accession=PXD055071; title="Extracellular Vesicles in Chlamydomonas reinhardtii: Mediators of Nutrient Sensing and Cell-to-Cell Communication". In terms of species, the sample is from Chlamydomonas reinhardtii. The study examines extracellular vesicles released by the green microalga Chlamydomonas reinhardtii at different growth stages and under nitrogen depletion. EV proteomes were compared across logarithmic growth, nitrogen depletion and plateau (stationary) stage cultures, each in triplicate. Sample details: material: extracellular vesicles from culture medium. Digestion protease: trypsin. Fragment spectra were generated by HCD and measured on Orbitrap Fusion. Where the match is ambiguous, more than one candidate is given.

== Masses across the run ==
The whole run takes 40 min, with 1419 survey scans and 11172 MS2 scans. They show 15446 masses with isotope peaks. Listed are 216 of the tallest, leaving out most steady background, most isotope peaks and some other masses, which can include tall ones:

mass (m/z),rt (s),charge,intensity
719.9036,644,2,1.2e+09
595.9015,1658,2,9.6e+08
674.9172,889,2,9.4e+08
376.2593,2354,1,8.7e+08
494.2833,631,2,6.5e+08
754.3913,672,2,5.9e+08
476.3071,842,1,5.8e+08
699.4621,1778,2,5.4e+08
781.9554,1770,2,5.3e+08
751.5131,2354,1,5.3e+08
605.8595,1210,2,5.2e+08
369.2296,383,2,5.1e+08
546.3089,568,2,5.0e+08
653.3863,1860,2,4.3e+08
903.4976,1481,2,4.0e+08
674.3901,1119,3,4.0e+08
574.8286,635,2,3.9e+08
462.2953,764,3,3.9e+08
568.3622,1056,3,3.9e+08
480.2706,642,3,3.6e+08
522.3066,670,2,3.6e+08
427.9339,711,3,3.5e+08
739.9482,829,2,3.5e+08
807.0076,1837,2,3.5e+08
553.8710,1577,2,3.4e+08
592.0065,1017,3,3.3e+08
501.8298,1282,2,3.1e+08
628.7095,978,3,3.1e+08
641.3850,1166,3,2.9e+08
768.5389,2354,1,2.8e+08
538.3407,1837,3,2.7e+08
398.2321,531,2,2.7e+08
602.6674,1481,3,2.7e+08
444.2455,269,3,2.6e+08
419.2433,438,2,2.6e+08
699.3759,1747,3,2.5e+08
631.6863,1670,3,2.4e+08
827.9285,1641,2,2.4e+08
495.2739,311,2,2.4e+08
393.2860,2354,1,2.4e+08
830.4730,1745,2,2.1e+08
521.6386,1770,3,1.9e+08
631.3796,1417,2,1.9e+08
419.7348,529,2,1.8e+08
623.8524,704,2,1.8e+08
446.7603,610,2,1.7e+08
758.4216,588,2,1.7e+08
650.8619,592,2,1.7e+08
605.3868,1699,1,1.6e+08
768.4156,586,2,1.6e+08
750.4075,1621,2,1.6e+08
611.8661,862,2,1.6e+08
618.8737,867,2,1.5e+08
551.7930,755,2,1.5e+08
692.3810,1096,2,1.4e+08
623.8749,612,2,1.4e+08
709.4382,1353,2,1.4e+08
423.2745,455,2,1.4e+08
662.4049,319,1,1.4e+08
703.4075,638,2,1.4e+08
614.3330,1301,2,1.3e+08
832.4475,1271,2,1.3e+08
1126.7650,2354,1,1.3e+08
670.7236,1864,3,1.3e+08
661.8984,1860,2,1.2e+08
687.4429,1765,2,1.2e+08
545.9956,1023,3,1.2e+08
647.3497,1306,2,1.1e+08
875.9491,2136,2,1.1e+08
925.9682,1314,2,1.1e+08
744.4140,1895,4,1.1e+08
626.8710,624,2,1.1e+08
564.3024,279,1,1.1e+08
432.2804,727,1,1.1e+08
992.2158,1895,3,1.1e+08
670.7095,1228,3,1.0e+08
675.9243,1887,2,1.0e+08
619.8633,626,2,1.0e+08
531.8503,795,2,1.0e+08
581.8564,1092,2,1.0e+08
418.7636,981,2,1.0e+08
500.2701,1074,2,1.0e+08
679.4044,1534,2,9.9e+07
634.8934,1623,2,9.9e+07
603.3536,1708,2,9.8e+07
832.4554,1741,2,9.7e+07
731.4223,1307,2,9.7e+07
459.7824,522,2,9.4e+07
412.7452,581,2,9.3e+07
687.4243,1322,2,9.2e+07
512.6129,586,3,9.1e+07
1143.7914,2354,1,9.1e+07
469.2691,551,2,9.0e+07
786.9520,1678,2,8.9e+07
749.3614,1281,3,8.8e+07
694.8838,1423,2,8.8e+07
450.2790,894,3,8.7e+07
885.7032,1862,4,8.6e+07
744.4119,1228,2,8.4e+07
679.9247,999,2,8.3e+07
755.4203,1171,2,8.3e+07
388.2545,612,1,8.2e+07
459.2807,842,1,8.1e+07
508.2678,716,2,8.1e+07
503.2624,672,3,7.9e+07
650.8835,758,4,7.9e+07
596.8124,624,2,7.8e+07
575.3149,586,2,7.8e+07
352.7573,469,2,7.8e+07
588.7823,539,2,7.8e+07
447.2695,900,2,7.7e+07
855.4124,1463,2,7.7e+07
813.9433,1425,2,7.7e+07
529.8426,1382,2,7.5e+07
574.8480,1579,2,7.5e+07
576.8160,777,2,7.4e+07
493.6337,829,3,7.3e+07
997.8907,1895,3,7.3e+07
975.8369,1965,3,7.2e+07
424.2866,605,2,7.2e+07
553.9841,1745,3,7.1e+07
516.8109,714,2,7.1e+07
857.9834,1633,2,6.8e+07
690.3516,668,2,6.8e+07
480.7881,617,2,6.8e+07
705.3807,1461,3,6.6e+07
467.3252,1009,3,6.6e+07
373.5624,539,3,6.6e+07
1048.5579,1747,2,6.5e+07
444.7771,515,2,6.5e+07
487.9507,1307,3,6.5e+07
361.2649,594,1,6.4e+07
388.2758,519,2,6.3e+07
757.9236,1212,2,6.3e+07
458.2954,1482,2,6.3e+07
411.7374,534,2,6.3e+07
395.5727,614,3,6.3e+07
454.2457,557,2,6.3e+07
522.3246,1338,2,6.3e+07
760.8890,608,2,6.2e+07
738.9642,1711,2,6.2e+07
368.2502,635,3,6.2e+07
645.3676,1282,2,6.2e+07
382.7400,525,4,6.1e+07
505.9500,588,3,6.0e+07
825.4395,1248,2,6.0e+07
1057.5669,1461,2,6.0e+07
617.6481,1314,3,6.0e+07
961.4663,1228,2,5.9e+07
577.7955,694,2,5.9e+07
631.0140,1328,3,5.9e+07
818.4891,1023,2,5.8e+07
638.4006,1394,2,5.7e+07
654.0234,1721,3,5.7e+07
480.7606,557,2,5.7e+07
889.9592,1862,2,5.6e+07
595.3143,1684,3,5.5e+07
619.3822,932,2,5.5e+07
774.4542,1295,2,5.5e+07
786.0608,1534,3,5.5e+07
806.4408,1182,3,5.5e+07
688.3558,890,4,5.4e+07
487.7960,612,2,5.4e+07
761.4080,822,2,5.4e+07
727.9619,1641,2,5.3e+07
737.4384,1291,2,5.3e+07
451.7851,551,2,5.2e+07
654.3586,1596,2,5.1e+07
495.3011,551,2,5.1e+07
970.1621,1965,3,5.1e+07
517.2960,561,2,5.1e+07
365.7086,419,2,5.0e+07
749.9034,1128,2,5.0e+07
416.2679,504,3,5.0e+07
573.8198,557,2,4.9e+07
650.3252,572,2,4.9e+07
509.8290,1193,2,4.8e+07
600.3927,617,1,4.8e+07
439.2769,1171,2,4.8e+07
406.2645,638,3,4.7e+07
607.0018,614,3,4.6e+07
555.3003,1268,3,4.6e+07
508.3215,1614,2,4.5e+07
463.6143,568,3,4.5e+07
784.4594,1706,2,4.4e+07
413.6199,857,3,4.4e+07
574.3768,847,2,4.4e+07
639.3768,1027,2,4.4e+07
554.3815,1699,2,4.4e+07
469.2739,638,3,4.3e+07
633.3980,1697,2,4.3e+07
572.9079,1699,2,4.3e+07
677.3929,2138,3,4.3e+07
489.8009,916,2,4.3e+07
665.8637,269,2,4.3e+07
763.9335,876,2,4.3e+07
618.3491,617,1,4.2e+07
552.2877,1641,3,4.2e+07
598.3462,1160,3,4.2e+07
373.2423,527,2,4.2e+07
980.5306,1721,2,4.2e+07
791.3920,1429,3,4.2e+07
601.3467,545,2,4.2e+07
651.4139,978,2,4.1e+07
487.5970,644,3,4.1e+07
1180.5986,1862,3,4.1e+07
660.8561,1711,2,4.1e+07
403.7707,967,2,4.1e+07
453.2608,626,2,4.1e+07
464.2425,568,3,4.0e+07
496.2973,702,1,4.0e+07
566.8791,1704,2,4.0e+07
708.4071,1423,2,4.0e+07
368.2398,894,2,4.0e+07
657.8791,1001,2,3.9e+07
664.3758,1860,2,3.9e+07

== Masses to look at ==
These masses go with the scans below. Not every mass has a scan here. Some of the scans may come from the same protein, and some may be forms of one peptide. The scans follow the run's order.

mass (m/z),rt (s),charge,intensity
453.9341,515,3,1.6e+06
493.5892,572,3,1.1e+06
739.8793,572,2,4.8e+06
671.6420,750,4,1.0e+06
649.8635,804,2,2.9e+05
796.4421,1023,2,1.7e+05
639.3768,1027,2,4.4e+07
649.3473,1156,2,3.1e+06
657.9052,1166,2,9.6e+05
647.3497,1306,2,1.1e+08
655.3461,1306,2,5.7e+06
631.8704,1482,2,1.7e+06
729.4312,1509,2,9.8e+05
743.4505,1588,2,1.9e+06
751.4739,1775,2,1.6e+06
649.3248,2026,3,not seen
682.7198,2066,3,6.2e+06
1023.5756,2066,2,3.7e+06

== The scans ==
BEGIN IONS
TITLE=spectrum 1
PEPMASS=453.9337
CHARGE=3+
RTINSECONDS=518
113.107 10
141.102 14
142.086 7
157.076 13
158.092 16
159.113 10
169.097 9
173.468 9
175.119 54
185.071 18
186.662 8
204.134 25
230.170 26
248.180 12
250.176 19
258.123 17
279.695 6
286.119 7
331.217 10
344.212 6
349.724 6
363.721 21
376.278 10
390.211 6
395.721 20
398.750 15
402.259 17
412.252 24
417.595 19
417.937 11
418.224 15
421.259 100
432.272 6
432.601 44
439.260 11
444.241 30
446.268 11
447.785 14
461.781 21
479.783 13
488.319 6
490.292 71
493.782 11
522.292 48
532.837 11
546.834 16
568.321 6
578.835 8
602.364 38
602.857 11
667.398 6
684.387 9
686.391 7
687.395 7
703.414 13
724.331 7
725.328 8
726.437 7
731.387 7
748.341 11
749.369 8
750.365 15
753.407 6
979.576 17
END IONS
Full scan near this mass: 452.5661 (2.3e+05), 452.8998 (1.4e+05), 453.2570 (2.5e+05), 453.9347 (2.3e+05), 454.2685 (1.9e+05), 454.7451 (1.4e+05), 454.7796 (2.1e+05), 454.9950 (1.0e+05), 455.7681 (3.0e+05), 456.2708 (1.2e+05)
Fragment annotation: none made
Best candidate: no confident match

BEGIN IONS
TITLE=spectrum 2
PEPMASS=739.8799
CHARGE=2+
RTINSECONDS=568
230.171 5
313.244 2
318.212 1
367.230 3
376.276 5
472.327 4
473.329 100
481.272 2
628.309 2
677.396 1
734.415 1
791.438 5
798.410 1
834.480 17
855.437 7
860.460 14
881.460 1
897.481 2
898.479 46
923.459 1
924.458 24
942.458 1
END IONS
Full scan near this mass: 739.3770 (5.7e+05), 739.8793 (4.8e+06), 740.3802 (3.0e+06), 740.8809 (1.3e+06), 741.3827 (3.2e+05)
Fragment annotation: 376.276 = y1; 473.329 = y2; 367.230 = b1; 481.272 = b2; 628.309 = b3; 798.410 = b5; 855.437 = b6; 677.396 = b4-CH4SO; 734.415 = b5-CH4SO; 791.438 = b6-CH4SO; 230.171 = tag ion
Best candidate: (+229.16)-HNM(+15.99)LGGC(+47.98)PK(+229.16)
P(correct): 0.90
Other contenders: -
Protein: Glutathione S-transferase class-mu 26 kDa isozyme (P08515, Schistosoma japonicum)

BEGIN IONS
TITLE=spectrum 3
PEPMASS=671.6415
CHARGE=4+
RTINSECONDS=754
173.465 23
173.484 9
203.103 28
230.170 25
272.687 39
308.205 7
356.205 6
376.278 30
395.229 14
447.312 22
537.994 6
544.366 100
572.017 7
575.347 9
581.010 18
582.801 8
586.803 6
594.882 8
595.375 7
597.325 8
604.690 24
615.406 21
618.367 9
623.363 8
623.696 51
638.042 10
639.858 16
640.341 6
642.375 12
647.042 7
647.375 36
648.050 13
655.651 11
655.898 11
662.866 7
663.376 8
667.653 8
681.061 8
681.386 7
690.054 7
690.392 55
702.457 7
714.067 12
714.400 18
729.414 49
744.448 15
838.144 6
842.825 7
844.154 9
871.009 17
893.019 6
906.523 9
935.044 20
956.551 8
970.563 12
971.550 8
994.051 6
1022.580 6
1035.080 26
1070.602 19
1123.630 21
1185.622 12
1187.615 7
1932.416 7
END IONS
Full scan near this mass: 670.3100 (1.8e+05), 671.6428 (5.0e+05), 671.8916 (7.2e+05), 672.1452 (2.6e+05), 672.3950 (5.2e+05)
Fragment annotation: 376.278 = y1; 447.312 = y2; 544.366 = y3; 272.687 = y3++; 615.406 = y4; 308.205 = y4++; 744.448 = y5; 618.367 = y14+++; 702.457 = b2; 594.882 = b4++; 537.994 = b8+++; 871.009 = b9++; 581.010 = b9+++; 906.523 = b10++; 604.690 = b10+++; 935.044 = b11++; 623.696 = b11+++; 970.563 = b12++; 647.375 = b12+++; 1035.080 = b13++; 690.392 = b13+++; 1070.602 = b14++; 714.067 = b14+++; 230.170 = tag ion; 714.400 = b14+++ isotope
Best candidate: (+229.16)-K(+229.16)DEK(+229.16)PPTQEAGAEAPAK(+229.16)
P(correct): 0.99
Other contenders: -
Protein: Histone H2B.1 (H2B, P50565)

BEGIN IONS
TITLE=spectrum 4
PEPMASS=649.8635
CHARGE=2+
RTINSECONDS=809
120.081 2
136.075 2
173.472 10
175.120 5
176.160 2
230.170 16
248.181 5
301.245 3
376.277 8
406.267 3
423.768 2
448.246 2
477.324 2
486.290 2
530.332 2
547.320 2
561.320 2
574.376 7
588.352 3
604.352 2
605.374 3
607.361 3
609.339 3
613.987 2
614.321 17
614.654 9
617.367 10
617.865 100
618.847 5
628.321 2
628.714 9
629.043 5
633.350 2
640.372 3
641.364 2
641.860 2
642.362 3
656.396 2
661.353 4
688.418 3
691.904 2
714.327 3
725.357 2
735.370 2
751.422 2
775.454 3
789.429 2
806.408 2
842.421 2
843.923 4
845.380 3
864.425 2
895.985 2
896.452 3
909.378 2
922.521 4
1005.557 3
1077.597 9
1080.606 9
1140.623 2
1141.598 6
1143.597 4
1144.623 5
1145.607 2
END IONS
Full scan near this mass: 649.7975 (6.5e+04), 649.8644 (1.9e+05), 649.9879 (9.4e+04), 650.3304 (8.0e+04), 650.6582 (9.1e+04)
Fragment annotation: 376.277 = y1; 477.324 = y2; 574.376 = y3; 688.418 = y4; 775.454 = y5; 922.521 = y6; 725.357 = b4; 661.353 = b4-CH4SO; 617.865 = precursor-CH4SO++; 120.081 = imm. F; 230.170 = tag ion
Best candidate: (+229.16)-M(+15.99)FSNPTK(+229.16)
P(correct): 0.90
Other contenders: -
Protein: Proteasome subunit beta (CHLRE_06g280850v5, A8J212)

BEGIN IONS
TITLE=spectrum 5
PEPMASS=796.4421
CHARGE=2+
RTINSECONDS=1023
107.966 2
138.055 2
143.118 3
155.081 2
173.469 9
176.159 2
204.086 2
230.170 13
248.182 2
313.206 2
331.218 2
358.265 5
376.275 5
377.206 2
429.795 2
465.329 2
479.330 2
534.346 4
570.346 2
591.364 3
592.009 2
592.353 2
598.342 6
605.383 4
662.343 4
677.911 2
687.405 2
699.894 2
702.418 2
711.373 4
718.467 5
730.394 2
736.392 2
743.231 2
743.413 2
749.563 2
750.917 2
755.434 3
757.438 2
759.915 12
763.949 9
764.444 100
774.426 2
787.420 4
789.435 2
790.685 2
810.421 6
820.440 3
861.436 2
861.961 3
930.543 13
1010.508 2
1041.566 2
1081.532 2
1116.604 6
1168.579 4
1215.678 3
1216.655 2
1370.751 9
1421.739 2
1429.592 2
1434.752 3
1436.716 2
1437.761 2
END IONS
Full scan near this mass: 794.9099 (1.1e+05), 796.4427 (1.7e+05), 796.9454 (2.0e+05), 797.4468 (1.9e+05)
Fragment annotation: 376.275 = y1; 534.346 = y3; 605.383 = y4; 718.467 = y5; 930.543 = y7; 1116.604 = y9; 1215.678 = y10; 377.206 = b1; 662.343 = b4; 358.265 = y1-H2O; 598.342 = b4-CH4SO; 810.421 = b6-CH4SO; 764.444 = precursor-CH4SO++; 230.170 = tag ion
Best candidate: (+229.16)-M(+15.99)VGEPDIAGTK(+229.16)
P(correct): 0.99
Other contenders: -
Protein: Vegetative cell wall protein gp1 (GP1, Q9FPQ6)

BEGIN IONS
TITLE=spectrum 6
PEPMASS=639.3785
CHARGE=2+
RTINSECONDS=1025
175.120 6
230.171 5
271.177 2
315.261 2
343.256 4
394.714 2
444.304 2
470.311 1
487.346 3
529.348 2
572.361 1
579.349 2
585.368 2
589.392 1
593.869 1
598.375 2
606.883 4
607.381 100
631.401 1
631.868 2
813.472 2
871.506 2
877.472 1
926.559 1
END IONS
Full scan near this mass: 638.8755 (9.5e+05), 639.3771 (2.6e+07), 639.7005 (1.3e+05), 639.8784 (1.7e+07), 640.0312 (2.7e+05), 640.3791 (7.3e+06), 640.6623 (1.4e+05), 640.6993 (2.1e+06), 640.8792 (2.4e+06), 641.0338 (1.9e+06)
Fragment annotation: 175.120 = y1; 343.256 = b1; 444.304 = b2; 572.361 = b3; 877.472 = b6; 271.177 = y2-NH3; 871.506 = y8-CH4SO; 813.472 = b6-CH4SO; 926.559 = b7-CH4SO; 315.261 = a1; 607.381 = precursor-CH4SO++; 230.171 = tag ion
Best candidate: (+229.16)-LTQSM(+15.99)AIIR
P(correct): 0.90
Other contenders: -
Protein: Glutathione S-transferase class-mu 26 kDa isozyme (P08515, Schistosoma japonicum)

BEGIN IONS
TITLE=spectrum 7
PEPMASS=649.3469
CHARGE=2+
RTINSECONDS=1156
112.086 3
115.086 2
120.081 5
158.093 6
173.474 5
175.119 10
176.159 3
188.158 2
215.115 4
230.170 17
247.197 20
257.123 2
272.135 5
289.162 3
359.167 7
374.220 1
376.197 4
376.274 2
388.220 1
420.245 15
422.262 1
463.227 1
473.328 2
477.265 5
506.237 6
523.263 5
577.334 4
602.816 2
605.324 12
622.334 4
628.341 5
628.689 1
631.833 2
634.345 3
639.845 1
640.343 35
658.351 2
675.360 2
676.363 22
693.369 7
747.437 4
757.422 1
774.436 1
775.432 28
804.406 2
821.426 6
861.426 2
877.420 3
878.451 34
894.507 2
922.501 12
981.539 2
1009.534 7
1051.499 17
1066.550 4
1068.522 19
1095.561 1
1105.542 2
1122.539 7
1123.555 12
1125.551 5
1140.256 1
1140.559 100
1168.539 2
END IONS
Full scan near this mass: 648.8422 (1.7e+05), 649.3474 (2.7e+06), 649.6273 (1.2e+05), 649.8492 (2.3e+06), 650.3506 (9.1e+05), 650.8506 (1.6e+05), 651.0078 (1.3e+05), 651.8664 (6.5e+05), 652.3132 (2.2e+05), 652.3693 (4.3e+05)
Fragment annotation: 175.119 = y1; 289.162 = y3; 376.197 = y4; 523.263 = y5; 622.334 = y6; 693.369 = y7; 821.426 = y8; 878.451 = y9; 420.245 = b1; 477.265 = b2; 605.324 = b3; 676.363 = b4; 775.432 = b5; 922.501 = b6; 1009.534 = b7; 1066.550 = b8; 158.093 = y1-NH3; 215.115 = y2-NH3; 272.135 = y3-NH3; 359.167 = y4-NH3; 506.237 = y5-NH3; 675.360 = y7-H2O; 804.406 = y8-NH3; 861.426 = y9-NH3; 658.351 = b4-H2O; 757.422 = b5-H2O; 577.334 = a3; 747.437 = a5; 894.507 = a6; 981.539 = a7; 640.343 = precursor-H2O++; 257.123 = internal GQA; 112.086 = imm. R-NH3; 120.081 = imm. F; 230.170 = tag ion
Best candidate: (+229.16)-W(+3.99)GQAVFSGGR
P(correct): 0.90
Other contenders: -
Protein: Vegetative cell wall protein gp1 (GP1, Q9FPQ6)

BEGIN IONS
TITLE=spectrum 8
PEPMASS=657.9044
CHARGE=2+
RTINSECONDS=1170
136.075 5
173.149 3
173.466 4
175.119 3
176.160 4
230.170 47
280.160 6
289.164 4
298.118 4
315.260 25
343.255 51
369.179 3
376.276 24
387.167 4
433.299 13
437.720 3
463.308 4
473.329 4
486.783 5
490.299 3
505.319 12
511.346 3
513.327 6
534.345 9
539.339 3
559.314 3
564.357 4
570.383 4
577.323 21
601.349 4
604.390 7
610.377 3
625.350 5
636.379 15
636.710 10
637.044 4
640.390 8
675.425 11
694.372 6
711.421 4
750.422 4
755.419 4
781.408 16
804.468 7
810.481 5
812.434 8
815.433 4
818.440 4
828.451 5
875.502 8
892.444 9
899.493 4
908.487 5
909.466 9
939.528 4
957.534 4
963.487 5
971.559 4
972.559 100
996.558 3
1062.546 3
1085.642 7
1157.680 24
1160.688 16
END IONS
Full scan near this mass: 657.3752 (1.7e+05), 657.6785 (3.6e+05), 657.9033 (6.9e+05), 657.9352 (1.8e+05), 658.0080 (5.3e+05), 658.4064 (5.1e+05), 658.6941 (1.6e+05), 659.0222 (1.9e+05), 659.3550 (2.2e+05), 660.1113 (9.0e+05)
Fragment annotation: 376.276 = y1; 505.319 = y2; 604.390 = y3; 675.425 = y4; 804.468 = y5; 875.502 = y6; 972.559 = y7; 486.783 = y7++; 343.255 = b1; 511.346 = b3; 640.390 = b4; 711.421 = b5; 939.528 = b7; 315.260 = a1; 369.179 = internal PAEA; 230.170 = tag ion
Best candidate: (+229.16)-LPAEAVEK(+229.16)
P(correct): 0.99
Other contenders: -
Protein: SM/Sec1-family protein (CHLRE_11g467699v5, A0A2K3D7R4)

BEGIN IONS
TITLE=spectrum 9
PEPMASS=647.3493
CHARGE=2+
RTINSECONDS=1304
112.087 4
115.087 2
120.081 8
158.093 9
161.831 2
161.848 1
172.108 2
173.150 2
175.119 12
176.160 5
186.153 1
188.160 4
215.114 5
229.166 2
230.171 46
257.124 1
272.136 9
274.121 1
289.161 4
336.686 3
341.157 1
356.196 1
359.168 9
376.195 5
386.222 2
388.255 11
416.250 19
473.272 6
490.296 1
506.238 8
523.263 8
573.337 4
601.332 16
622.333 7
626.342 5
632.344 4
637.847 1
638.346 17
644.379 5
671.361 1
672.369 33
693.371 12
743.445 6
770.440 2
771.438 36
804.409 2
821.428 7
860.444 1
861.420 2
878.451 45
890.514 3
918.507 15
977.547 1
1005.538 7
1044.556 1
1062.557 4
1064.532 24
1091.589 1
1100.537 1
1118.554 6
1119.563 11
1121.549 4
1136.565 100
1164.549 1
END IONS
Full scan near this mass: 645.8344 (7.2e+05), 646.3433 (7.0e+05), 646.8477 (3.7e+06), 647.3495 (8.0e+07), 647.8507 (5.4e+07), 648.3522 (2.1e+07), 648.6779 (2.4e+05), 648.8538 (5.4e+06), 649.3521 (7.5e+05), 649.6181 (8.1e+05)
Compared with scan 7, the neutral mass is about 4.00 Da lighter. Recurring here: scan 7's y1, y3, y4, y5, y6, y7, y8 and y9. Moved by the same mass: that scan's b1 to 416.250, b2 to 473.272, b3 to 601.332, b4 to 672.369, b5 to 771.438.
Fragment annotation: 175.119 = y1; 289.161 = y3; 376.195 = y4; 523.263 = y5; 622.333 = y6; 693.371 = y7; 821.428 = y8; 878.451 = y9; 416.250 = b1; 473.272 = b2; 601.332 = b3; 672.369 = b4; 771.438 = b5; 918.507 = b6; 1005.538 = b7; 1062.557 = b8; 158.093 = y1-NH3; 215.114 = y2-NH3; 272.136 = y3-NH3; 359.168 = y4-NH3; 506.238 = y5-NH3; 804.409 = y8-NH3; 860.444 = y9-H2O; 861.420 = y9-NH3; 1044.556 = b8-H2O; 388.255 = a1; 573.337 = a3; 743.445 = a5; 890.514 = a6; 977.547 = a7; 638.346 = precursor-H2O++; 257.124 = internal GQA; 356.196 = internal GQAV; 112.087 = imm. R-NH3; 120.081 = imm. F; 230.171 = tag ion
Best candidate: (+229.16)-WGQAVFSGGR
P(correct): 0.99
Other contenders: -
Protein: Vegetative cell wall protein gp1 (GP1, Q9FPQ6)

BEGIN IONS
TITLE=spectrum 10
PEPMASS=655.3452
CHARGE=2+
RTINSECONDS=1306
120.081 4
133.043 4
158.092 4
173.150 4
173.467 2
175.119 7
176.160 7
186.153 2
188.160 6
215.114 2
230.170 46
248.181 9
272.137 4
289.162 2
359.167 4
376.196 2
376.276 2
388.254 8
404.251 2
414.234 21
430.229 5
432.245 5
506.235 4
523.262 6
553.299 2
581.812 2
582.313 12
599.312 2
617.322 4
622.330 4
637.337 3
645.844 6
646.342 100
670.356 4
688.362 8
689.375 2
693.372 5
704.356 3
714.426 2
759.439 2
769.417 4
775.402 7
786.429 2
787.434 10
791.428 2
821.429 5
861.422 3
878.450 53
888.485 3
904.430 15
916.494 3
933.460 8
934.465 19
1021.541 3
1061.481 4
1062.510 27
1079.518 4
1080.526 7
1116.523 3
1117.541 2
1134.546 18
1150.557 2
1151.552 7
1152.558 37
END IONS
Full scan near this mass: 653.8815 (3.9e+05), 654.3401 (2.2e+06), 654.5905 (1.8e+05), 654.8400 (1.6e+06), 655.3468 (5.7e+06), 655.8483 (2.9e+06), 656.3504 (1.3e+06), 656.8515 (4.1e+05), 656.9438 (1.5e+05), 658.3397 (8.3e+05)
Compared with scan 9, this peptide measures about 15.99 Da heavier. The peaks in common include that scan's y1, y3, y4, y5, y6, y7, y8 and y9. Shifted by that mass: that scan's b1 to 432.245, b3 to 617.322, b4 to 688.362, b5 to 787.434, b7 to 1021.541.
Fragment annotation: 175.119 = y1; 289.162 = y3; 376.196 = y4; 523.262 = y5; 622.330 = y6; 693.372 = y7; 821.429 = y8; 878.450 = y9; 432.245 = b1; 617.322 = b3; 688.362 = b4; 787.434 = b5; 1021.541 = b7; 158.092 = y1-NH3; 215.114 = y2-NH3; 272.137 = y3-NH3; 359.167 = y4-NH3; 506.235 = y5-NH3; 861.422 = y9-NH3; 599.312 = b3-H2O; 670.356 = b4-H2O; 769.417 = b5-H2O; 916.494 = b6-H2O; 404.251 = a1; 759.439 = a5; 646.342 = precursor-H2O++; 120.081 = imm. F; 230.170 = tag ion
Best candidate: (+229.16)-W(+15.99)GQAVFSGGR
P(correct): 0.90
Other contenders: -
Protein: Vegetative cell wall protein gp1 (GP1, Q9FPQ6)

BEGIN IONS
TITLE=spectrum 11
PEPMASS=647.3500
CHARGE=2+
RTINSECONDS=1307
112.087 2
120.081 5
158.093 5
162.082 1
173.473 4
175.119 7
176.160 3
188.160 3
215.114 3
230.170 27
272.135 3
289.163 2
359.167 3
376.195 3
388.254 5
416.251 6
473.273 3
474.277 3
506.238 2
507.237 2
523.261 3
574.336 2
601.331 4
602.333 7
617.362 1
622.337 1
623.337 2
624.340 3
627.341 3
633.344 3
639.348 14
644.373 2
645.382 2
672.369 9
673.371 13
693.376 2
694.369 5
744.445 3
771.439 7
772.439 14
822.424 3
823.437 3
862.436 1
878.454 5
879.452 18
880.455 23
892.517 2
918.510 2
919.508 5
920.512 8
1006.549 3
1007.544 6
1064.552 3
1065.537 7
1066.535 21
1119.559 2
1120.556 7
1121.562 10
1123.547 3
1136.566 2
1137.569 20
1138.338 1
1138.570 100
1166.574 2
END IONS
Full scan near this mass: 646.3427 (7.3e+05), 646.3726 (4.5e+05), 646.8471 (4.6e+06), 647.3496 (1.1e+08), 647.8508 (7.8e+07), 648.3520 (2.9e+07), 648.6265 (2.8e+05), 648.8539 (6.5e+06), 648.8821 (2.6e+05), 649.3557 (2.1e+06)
Same precursor as scan 9 and at about the same time. Recurring here: scan 9's b6, y1, y3, y4, y5, y6, y7 and y9.
Fragment annotation: 175.119 = y1; 289.163 = y3; 376.195 = y4; 523.261 = y5; 622.337 = y6; 693.376 = y7; 878.454 = y9; 416.251 = b1; 473.273 = b2; 601.331 = b3; 672.369 = b4; 771.439 = b5; 918.510 = b6; 158.093 = y1-NH3; 215.114 = y2-NH3; 272.135 = y3-NH3; 359.167 = y4-NH3; 506.238 = y5-NH3; 388.254 = a1; 644.373 = a4; 112.087 = imm. R-NH3; 120.081 = imm. F; 230.170 = tag ion
Best candidate: (+229.16)-WGQAVFSGGR
P(correct): 0.99
Other contenders: -
Protein: Vegetative cell wall protein gp1 (GP1, Q9FPQ6)

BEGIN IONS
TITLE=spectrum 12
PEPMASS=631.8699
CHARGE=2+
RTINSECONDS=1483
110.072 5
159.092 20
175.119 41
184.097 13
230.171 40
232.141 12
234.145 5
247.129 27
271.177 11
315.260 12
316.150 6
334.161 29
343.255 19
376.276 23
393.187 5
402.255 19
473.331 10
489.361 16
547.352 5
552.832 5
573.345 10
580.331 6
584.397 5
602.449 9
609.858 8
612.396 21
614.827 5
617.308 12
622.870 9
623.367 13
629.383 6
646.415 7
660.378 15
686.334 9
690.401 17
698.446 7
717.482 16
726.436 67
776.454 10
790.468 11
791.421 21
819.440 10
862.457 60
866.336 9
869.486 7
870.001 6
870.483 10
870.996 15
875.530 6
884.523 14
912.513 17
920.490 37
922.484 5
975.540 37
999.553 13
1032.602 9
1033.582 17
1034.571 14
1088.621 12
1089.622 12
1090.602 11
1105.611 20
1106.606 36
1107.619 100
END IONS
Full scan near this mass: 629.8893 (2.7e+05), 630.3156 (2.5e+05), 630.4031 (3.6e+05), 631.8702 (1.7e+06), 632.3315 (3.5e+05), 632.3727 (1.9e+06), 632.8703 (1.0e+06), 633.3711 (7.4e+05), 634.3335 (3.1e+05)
Relative to scan 6, this peptide measures about 15.02 Da lighter. Shared peaks include scan 6's b1 and y1. Shifted by that mass: that scan's b6 to 862.457.
Fragment annotation: 175.119 = y1; 690.401 = y6; 819.440 = y7; 920.490 = y8; 343.255 = b1; 573.345 = b3; 660.378 = b4; 791.421 = b5; 862.457 = b6; 975.540 = b7; 1088.621 = b8; 271.177 = y2-NH3; 315.260 = a1; 622.870 = precursor-H2O++; 230.171 = tag ion; 623.367 = precursor-H2O++ isotope; 1089.622 = b8 isotope
Best candidate: (+229.16)-LTQ(+0.98)SMAIIR
P(correct): 0.99
Other contenders: -
Protein: Glutathione S-transferase class-mu 26 kDa isozyme (P08515, Schistosoma japonicum)

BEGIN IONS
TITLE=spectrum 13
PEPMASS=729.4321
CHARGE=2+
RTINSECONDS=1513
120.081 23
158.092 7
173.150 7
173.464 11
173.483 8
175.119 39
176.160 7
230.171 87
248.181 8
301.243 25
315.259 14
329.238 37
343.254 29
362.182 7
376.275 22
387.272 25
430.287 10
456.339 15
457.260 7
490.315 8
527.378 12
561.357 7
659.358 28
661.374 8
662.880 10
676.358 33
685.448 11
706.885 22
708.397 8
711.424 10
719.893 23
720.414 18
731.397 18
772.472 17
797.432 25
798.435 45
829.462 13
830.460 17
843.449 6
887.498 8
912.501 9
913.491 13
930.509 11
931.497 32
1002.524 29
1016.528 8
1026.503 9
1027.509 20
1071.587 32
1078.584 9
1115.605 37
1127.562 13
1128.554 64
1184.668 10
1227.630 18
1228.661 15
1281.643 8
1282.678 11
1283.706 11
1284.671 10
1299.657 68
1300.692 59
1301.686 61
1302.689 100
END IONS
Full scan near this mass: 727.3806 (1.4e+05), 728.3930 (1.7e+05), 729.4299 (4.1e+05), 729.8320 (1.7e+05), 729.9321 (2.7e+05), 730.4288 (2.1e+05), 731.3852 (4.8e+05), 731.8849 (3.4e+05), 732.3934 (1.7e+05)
Fragment annotation: 175.119 = y1; 387.272 = y3; 931.497 = y9; 1002.524 = y10; 1115.605 = y11; 343.254 = b1; 456.339 = b2; 527.378 = b3; 685.448 = b5; 772.472 = b6; 1071.587 = b9; 1184.668 = b10; 158.092 = y1-NH3; 315.259 = a1; 230.171 = tag ion
Best candidate: (+229.16)-LLAGTSPSDLVR
P(correct): 0.99
Other contenders: -
Protein: ERD4-related membrane protein (CHLRE_08g360564v5, A0A2K3DGI4)

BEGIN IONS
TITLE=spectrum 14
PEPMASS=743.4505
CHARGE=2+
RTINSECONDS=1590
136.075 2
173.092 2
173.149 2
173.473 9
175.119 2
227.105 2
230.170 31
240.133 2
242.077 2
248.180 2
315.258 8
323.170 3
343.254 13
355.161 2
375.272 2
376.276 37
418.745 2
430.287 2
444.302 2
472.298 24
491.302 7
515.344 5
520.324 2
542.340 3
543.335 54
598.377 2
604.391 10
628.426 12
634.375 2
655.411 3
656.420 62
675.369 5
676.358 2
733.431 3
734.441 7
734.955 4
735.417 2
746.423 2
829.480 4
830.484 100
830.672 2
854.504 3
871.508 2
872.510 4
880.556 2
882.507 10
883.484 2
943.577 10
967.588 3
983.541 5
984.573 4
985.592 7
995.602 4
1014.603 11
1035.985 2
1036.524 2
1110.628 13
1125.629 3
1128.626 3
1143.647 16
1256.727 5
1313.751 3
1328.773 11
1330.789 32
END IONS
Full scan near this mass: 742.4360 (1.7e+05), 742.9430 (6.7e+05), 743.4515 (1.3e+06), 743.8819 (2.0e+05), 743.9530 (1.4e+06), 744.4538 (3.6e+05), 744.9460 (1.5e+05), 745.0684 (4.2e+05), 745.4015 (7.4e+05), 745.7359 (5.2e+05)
Fragment annotation: 376.276 = y1; 491.302 = y2; 604.391 = y3; 733.431 = y4; 830.484 = y5; 943.577 = y6; 1014.603 = y7; 1143.647 = y8; 343.254 = b1; 472.298 = b2; 543.335 = b3; 656.420 = b4; 882.507 = b6; 995.602 = b7; 1110.628 = b8; 1125.629 = y8-H2O; 315.258 = a1; 444.302 = a2; 515.344 = a3; 628.426 = a4; 734.441 = precursor-H2O++; 227.105 = internal PQ(+0.98); 230.170 = tag ion
Best candidate: (+229.16)-IEAIPQ(+0.98)IDK(+229.16)
P(correct): 0.99
Other contenders: -
Protein: Glutathione S-transferase class-mu 26 kDa isozyme (P08515, Schistosoma japonicum)

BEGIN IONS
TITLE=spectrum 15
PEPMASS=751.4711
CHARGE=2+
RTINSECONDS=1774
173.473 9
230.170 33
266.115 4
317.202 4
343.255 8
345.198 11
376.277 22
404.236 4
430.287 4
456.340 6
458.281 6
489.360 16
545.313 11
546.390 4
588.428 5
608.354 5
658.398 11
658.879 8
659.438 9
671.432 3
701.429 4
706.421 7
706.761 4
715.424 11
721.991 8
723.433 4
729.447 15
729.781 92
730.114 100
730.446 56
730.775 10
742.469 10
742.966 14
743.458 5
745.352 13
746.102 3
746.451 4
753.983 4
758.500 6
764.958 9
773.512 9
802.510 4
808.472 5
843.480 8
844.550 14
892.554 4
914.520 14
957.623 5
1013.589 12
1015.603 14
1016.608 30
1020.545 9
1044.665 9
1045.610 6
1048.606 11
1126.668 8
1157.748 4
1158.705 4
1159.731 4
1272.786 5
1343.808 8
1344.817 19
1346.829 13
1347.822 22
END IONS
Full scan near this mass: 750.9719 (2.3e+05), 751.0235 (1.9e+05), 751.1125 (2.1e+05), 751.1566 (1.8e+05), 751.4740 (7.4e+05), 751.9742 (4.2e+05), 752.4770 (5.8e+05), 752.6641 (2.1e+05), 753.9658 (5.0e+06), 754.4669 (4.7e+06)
Fragment annotation: 376.277 = y1; 489.360 = y2; 588.428 = y3; 773.512 = y5; 844.550 = y6; 957.623 = y7; 1044.665 = y8; 1157.748 = y9; 345.198 = b1; 458.281 = b2; 545.313 = b3; 658.398 = b4; 729.447 = b5; 843.480 = b6; 914.520 = b7; 1013.589 = b8; 1126.668 = b9; 317.202 = a1; 430.287 = a2; 742.469 = precursor-H2O++; 742.966 = precursor-NH3++; 230.170 = tag ion
Best candidate: (+229.16)-DLSIANAVLK(+229.16)
P(correct): 0.99
Other contenders: -
Protein: FAS1 domain-containing protein (CHLRE_06g278170v5, A0A2K3DP33)

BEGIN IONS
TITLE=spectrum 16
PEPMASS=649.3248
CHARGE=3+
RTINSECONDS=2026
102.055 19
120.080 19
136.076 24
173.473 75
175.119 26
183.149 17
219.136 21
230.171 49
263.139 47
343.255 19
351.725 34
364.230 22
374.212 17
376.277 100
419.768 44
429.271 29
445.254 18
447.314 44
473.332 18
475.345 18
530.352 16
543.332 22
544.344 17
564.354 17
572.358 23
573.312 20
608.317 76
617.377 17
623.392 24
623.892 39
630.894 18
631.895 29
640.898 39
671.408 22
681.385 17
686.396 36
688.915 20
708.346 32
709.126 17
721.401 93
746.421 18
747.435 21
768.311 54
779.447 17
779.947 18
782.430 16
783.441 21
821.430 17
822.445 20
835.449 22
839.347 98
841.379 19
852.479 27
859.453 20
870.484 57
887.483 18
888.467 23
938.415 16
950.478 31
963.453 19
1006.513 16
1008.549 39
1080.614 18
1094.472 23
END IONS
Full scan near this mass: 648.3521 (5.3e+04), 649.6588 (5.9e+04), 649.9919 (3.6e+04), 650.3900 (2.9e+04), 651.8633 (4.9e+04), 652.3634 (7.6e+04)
Fragment annotation: 175.119 = y1; 374.212 = y3; 445.254 = y4; 608.317 = y5; 721.401 = y6; 1008.549 = y9; 768.311 = b4; 839.347 = b5; 938.415 = b6; 1094.472 = b8-H2O; 102.055 = imm. E; 136.076 = imm. Y; 230.171 = tag ion
Best candidate: (+229.16)-DM(+15.99)M(+15.99)EAVSSIIYAAQR
P(correct): 0.99
Other contenders: -
Protein: IST1-like protein (CHLRE_10g435400v5, A0A2K3DA55)

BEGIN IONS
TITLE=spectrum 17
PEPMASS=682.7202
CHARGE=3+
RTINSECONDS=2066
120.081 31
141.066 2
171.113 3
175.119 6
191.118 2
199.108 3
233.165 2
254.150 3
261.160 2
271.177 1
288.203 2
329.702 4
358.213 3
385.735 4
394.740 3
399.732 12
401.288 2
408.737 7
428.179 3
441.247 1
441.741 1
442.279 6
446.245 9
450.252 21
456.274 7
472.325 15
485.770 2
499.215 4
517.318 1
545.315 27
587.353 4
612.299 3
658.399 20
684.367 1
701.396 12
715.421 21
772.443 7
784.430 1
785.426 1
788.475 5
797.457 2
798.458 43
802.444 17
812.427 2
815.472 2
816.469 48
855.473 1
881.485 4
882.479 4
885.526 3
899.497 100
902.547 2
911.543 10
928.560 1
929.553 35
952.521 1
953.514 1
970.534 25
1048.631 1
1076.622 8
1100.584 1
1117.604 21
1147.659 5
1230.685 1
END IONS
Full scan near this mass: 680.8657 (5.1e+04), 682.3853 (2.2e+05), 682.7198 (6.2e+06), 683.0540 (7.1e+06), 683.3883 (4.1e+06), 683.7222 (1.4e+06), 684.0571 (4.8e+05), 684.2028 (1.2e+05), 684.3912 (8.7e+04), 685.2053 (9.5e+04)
Fragment annotation: 175.119 = y1; 288.203 = y2; 401.288 = y3; 472.325 = y4; 587.353 = y5; 701.396 = y6; 802.444 = y7; 899.497 = y8; 450.252 = y8++; 970.534 = y9; 485.770 = y9++; 1117.604 = y10; 1230.685 = y11; 446.245 = b2; 545.315 = b3; 658.399 = b4; 715.421 = b5; 816.469 = b6; 929.553 = b7; 1076.622 = b8; 1147.659 = b9; 271.177 = y2-NH3; 684.367 = y6-NH3; 784.430 = y7-H2O; 881.485 = y8-H2O; 441.247 = y8-H2O++; 441.741 = y8-NH3++; 952.521 = y9-H2O; 953.514 = y9-NH3; 1100.584 = y10-NH3; 798.458 = b6-H2O; 911.543 = b7-H2O; 517.318 = a3; 788.475 = a6; 1048.631 = a8; 171.113 = internal IG; 199.108 = internal PT; 233.165 = internal LF-CO; 261.160 = internal LF; 428.179 = internal PTND; 499.215 = internal PTNDA; 612.299 = internal PTNDAI; 120.081 = imm. F
Best candidate: (+229.16)-TDVIGTLFAPTNDAIIR
P(correct): 0.99
Other contenders: -
Protein: FAS1 domain-containing protein (CHLRE_06g278170v5, A0A2K3DP33)

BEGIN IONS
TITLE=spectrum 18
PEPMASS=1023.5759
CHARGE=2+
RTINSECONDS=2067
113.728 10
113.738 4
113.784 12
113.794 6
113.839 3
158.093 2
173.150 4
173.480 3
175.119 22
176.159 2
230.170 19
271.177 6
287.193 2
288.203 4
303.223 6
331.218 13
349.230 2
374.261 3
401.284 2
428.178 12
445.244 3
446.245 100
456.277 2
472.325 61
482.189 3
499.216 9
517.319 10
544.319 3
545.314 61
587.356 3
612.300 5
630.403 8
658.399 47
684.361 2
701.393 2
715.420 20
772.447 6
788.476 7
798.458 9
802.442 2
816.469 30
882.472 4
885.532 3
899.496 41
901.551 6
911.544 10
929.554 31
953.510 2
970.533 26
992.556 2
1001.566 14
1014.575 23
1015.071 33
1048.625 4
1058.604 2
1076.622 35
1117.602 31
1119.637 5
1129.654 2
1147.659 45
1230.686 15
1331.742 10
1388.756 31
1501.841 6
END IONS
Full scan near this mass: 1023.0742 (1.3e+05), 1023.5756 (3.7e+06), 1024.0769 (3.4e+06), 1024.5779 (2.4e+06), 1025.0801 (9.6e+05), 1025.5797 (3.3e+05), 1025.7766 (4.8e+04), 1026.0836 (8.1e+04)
The same neutral mass as scan 17, at another charge and at about the same time. Shared peaks include that scan's y4, y5, y6, y7, y8, y9, y10 and y11.
Fragment annotation: 175.119 = y1; 288.203 = y2; 401.284 = y3; 472.325 = y4; 587.356 = y5; 701.393 = y6; 802.442 = y7; 899.496 = y8; 970.533 = y9; 1117.602 = y10; 1230.686 = y11; 1331.742 = y12; 1388.756 = y13; 1501.841 = y14; 331.218 = b1; 446.245 = b2; 545.314 = b3; 658.399 = b4; 715.420 = b5; 816.469 = b6; 929.554 = b7; 1076.622 = b8; 1147.659 = b9; 158.093 = y1-NH3; 271.177 = y2-NH3; 882.472 = y8-NH3; 953.510 = y9-NH3; 798.458 = b6-H2O; 911.544 = b7-H2O; 1058.604 = b8-H2O; 1129.654 = b9-H2O; 303.223 = a1; 517.319 = a3; 630.403 = a4; 788.476 = a6; 1048.625 = a8; 1014.575 = precursor-H2O++; 1015.071 = precursor-NH3++; 428.178 = internal PTND; 499.216 = internal PTNDA; 612.300 = internal PTNDAI; 230.170 = tag ion
Best candidate: (+229.16)-TDVIGTLFAPTNDAIIR
P(correct): 0.99
Other contenders: -
Protein: FAS1 domain-containing protein (CHLRE_06g278170v5, A0A2K3DP33)

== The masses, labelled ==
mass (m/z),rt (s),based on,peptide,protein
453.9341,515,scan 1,not assigned,-
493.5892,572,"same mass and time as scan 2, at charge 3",(+229.16)-HNM(+15.99)LGGC(+47.98)PK(+229.16),Glutathione S-transferase class-mu 26 kDa isozyme (P08515)
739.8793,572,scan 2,(+229.16)-HNM(+15.99)LGGC(+47.98)PK(+229.16),Glutathione S-transferase class-mu 26 kDa isozyme (P08515)
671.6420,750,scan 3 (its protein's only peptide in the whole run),(+229.16)-K(+229.16)DEK(+229.16)PPTQEAGAEAPAK(+229.16),H2B (rests on one peptide)
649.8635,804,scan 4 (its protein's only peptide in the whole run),(+229.16)-M(+15.99)FSNPTK(+229.16),Proteasome subunit beta (A8J212) (rests on one peptide)
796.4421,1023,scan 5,(+229.16)-M(+15.99)VGEPDIAGTK(+229.16),GP1
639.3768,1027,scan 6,(+229.16)-LTQSM(+15.99)AIIR,Glutathione S-transferase class-mu 26 kDa isozyme (P08515)
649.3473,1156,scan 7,(+229.16)-W(+3.99)GQAVFSGGR,GP1
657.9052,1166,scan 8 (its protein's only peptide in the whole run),(+229.16)-LPAEAVEK(+229.16),SM/Sec1-family protein (A0A2K3D7R4) (rests on one peptide)
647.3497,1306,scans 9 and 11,(+229.16)-WGQAVFSGGR,GP1
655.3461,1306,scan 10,(+229.16)-W(+15.99)GQAVFSGGR,GP1
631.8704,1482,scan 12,(+229.16)-LTQ(+0.98)SMAIIR,Glutathione S-transferase class-mu 26 kDa isozyme (P08515)
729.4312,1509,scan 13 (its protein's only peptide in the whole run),(+229.16)-LLAGTSPSDLVR,ERD4-related membrane protein (A0A2K3DGI4) (rests on one peptide)
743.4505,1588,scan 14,(+229.16)-IEAIPQ(+0.98)IDK(+229.16),Glutathione S-transferase class-mu 26 kDa isozyme (P08515)
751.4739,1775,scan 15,(+229.16)-DLSIANAVLK(+229.16),FAS1 domain-containing protein (A0A2K3DP33)
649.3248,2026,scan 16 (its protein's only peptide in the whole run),(+229.16)-DM(+15.99)M(+15.99)EAVSSIIYAAQR,IST1-like protein (A0A2K3DA55) (rests on one peptide)
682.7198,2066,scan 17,(+229.16)-TDVIGTLFAPTNDAIIR,FAS1 domain-containing protein (A0A2K3DP33)
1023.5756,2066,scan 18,(+229.16)-TDVIGTLFAPTNDAIIR,FAS1 domain-containing protein (A0A2K3DP33)

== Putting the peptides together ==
- Scans 2, 6, 12 and 14: 3 peptides of Glutathione S-transferase class-mu 26 kDa isozyme (P08515, Schistosoma japonicum). These scans cover residues 65-73, 79-87 and 183-191 of its 218 residues.
- Scans 5, 7, 9, 10 and 11: 2 peptides of Vegetative cell wall protein gp1 (GP1, Q9FPQ6). These scans cover residues 411-421 and 439-448 of its 555 residues.
- Scans 15, 17 and 18: 2 peptides of FAS1 domain-containing protein (CHLRE_06g278170v5, A0A2K3DP33). These scans cover residues 65-74 and 239-255 of its 1299 residues.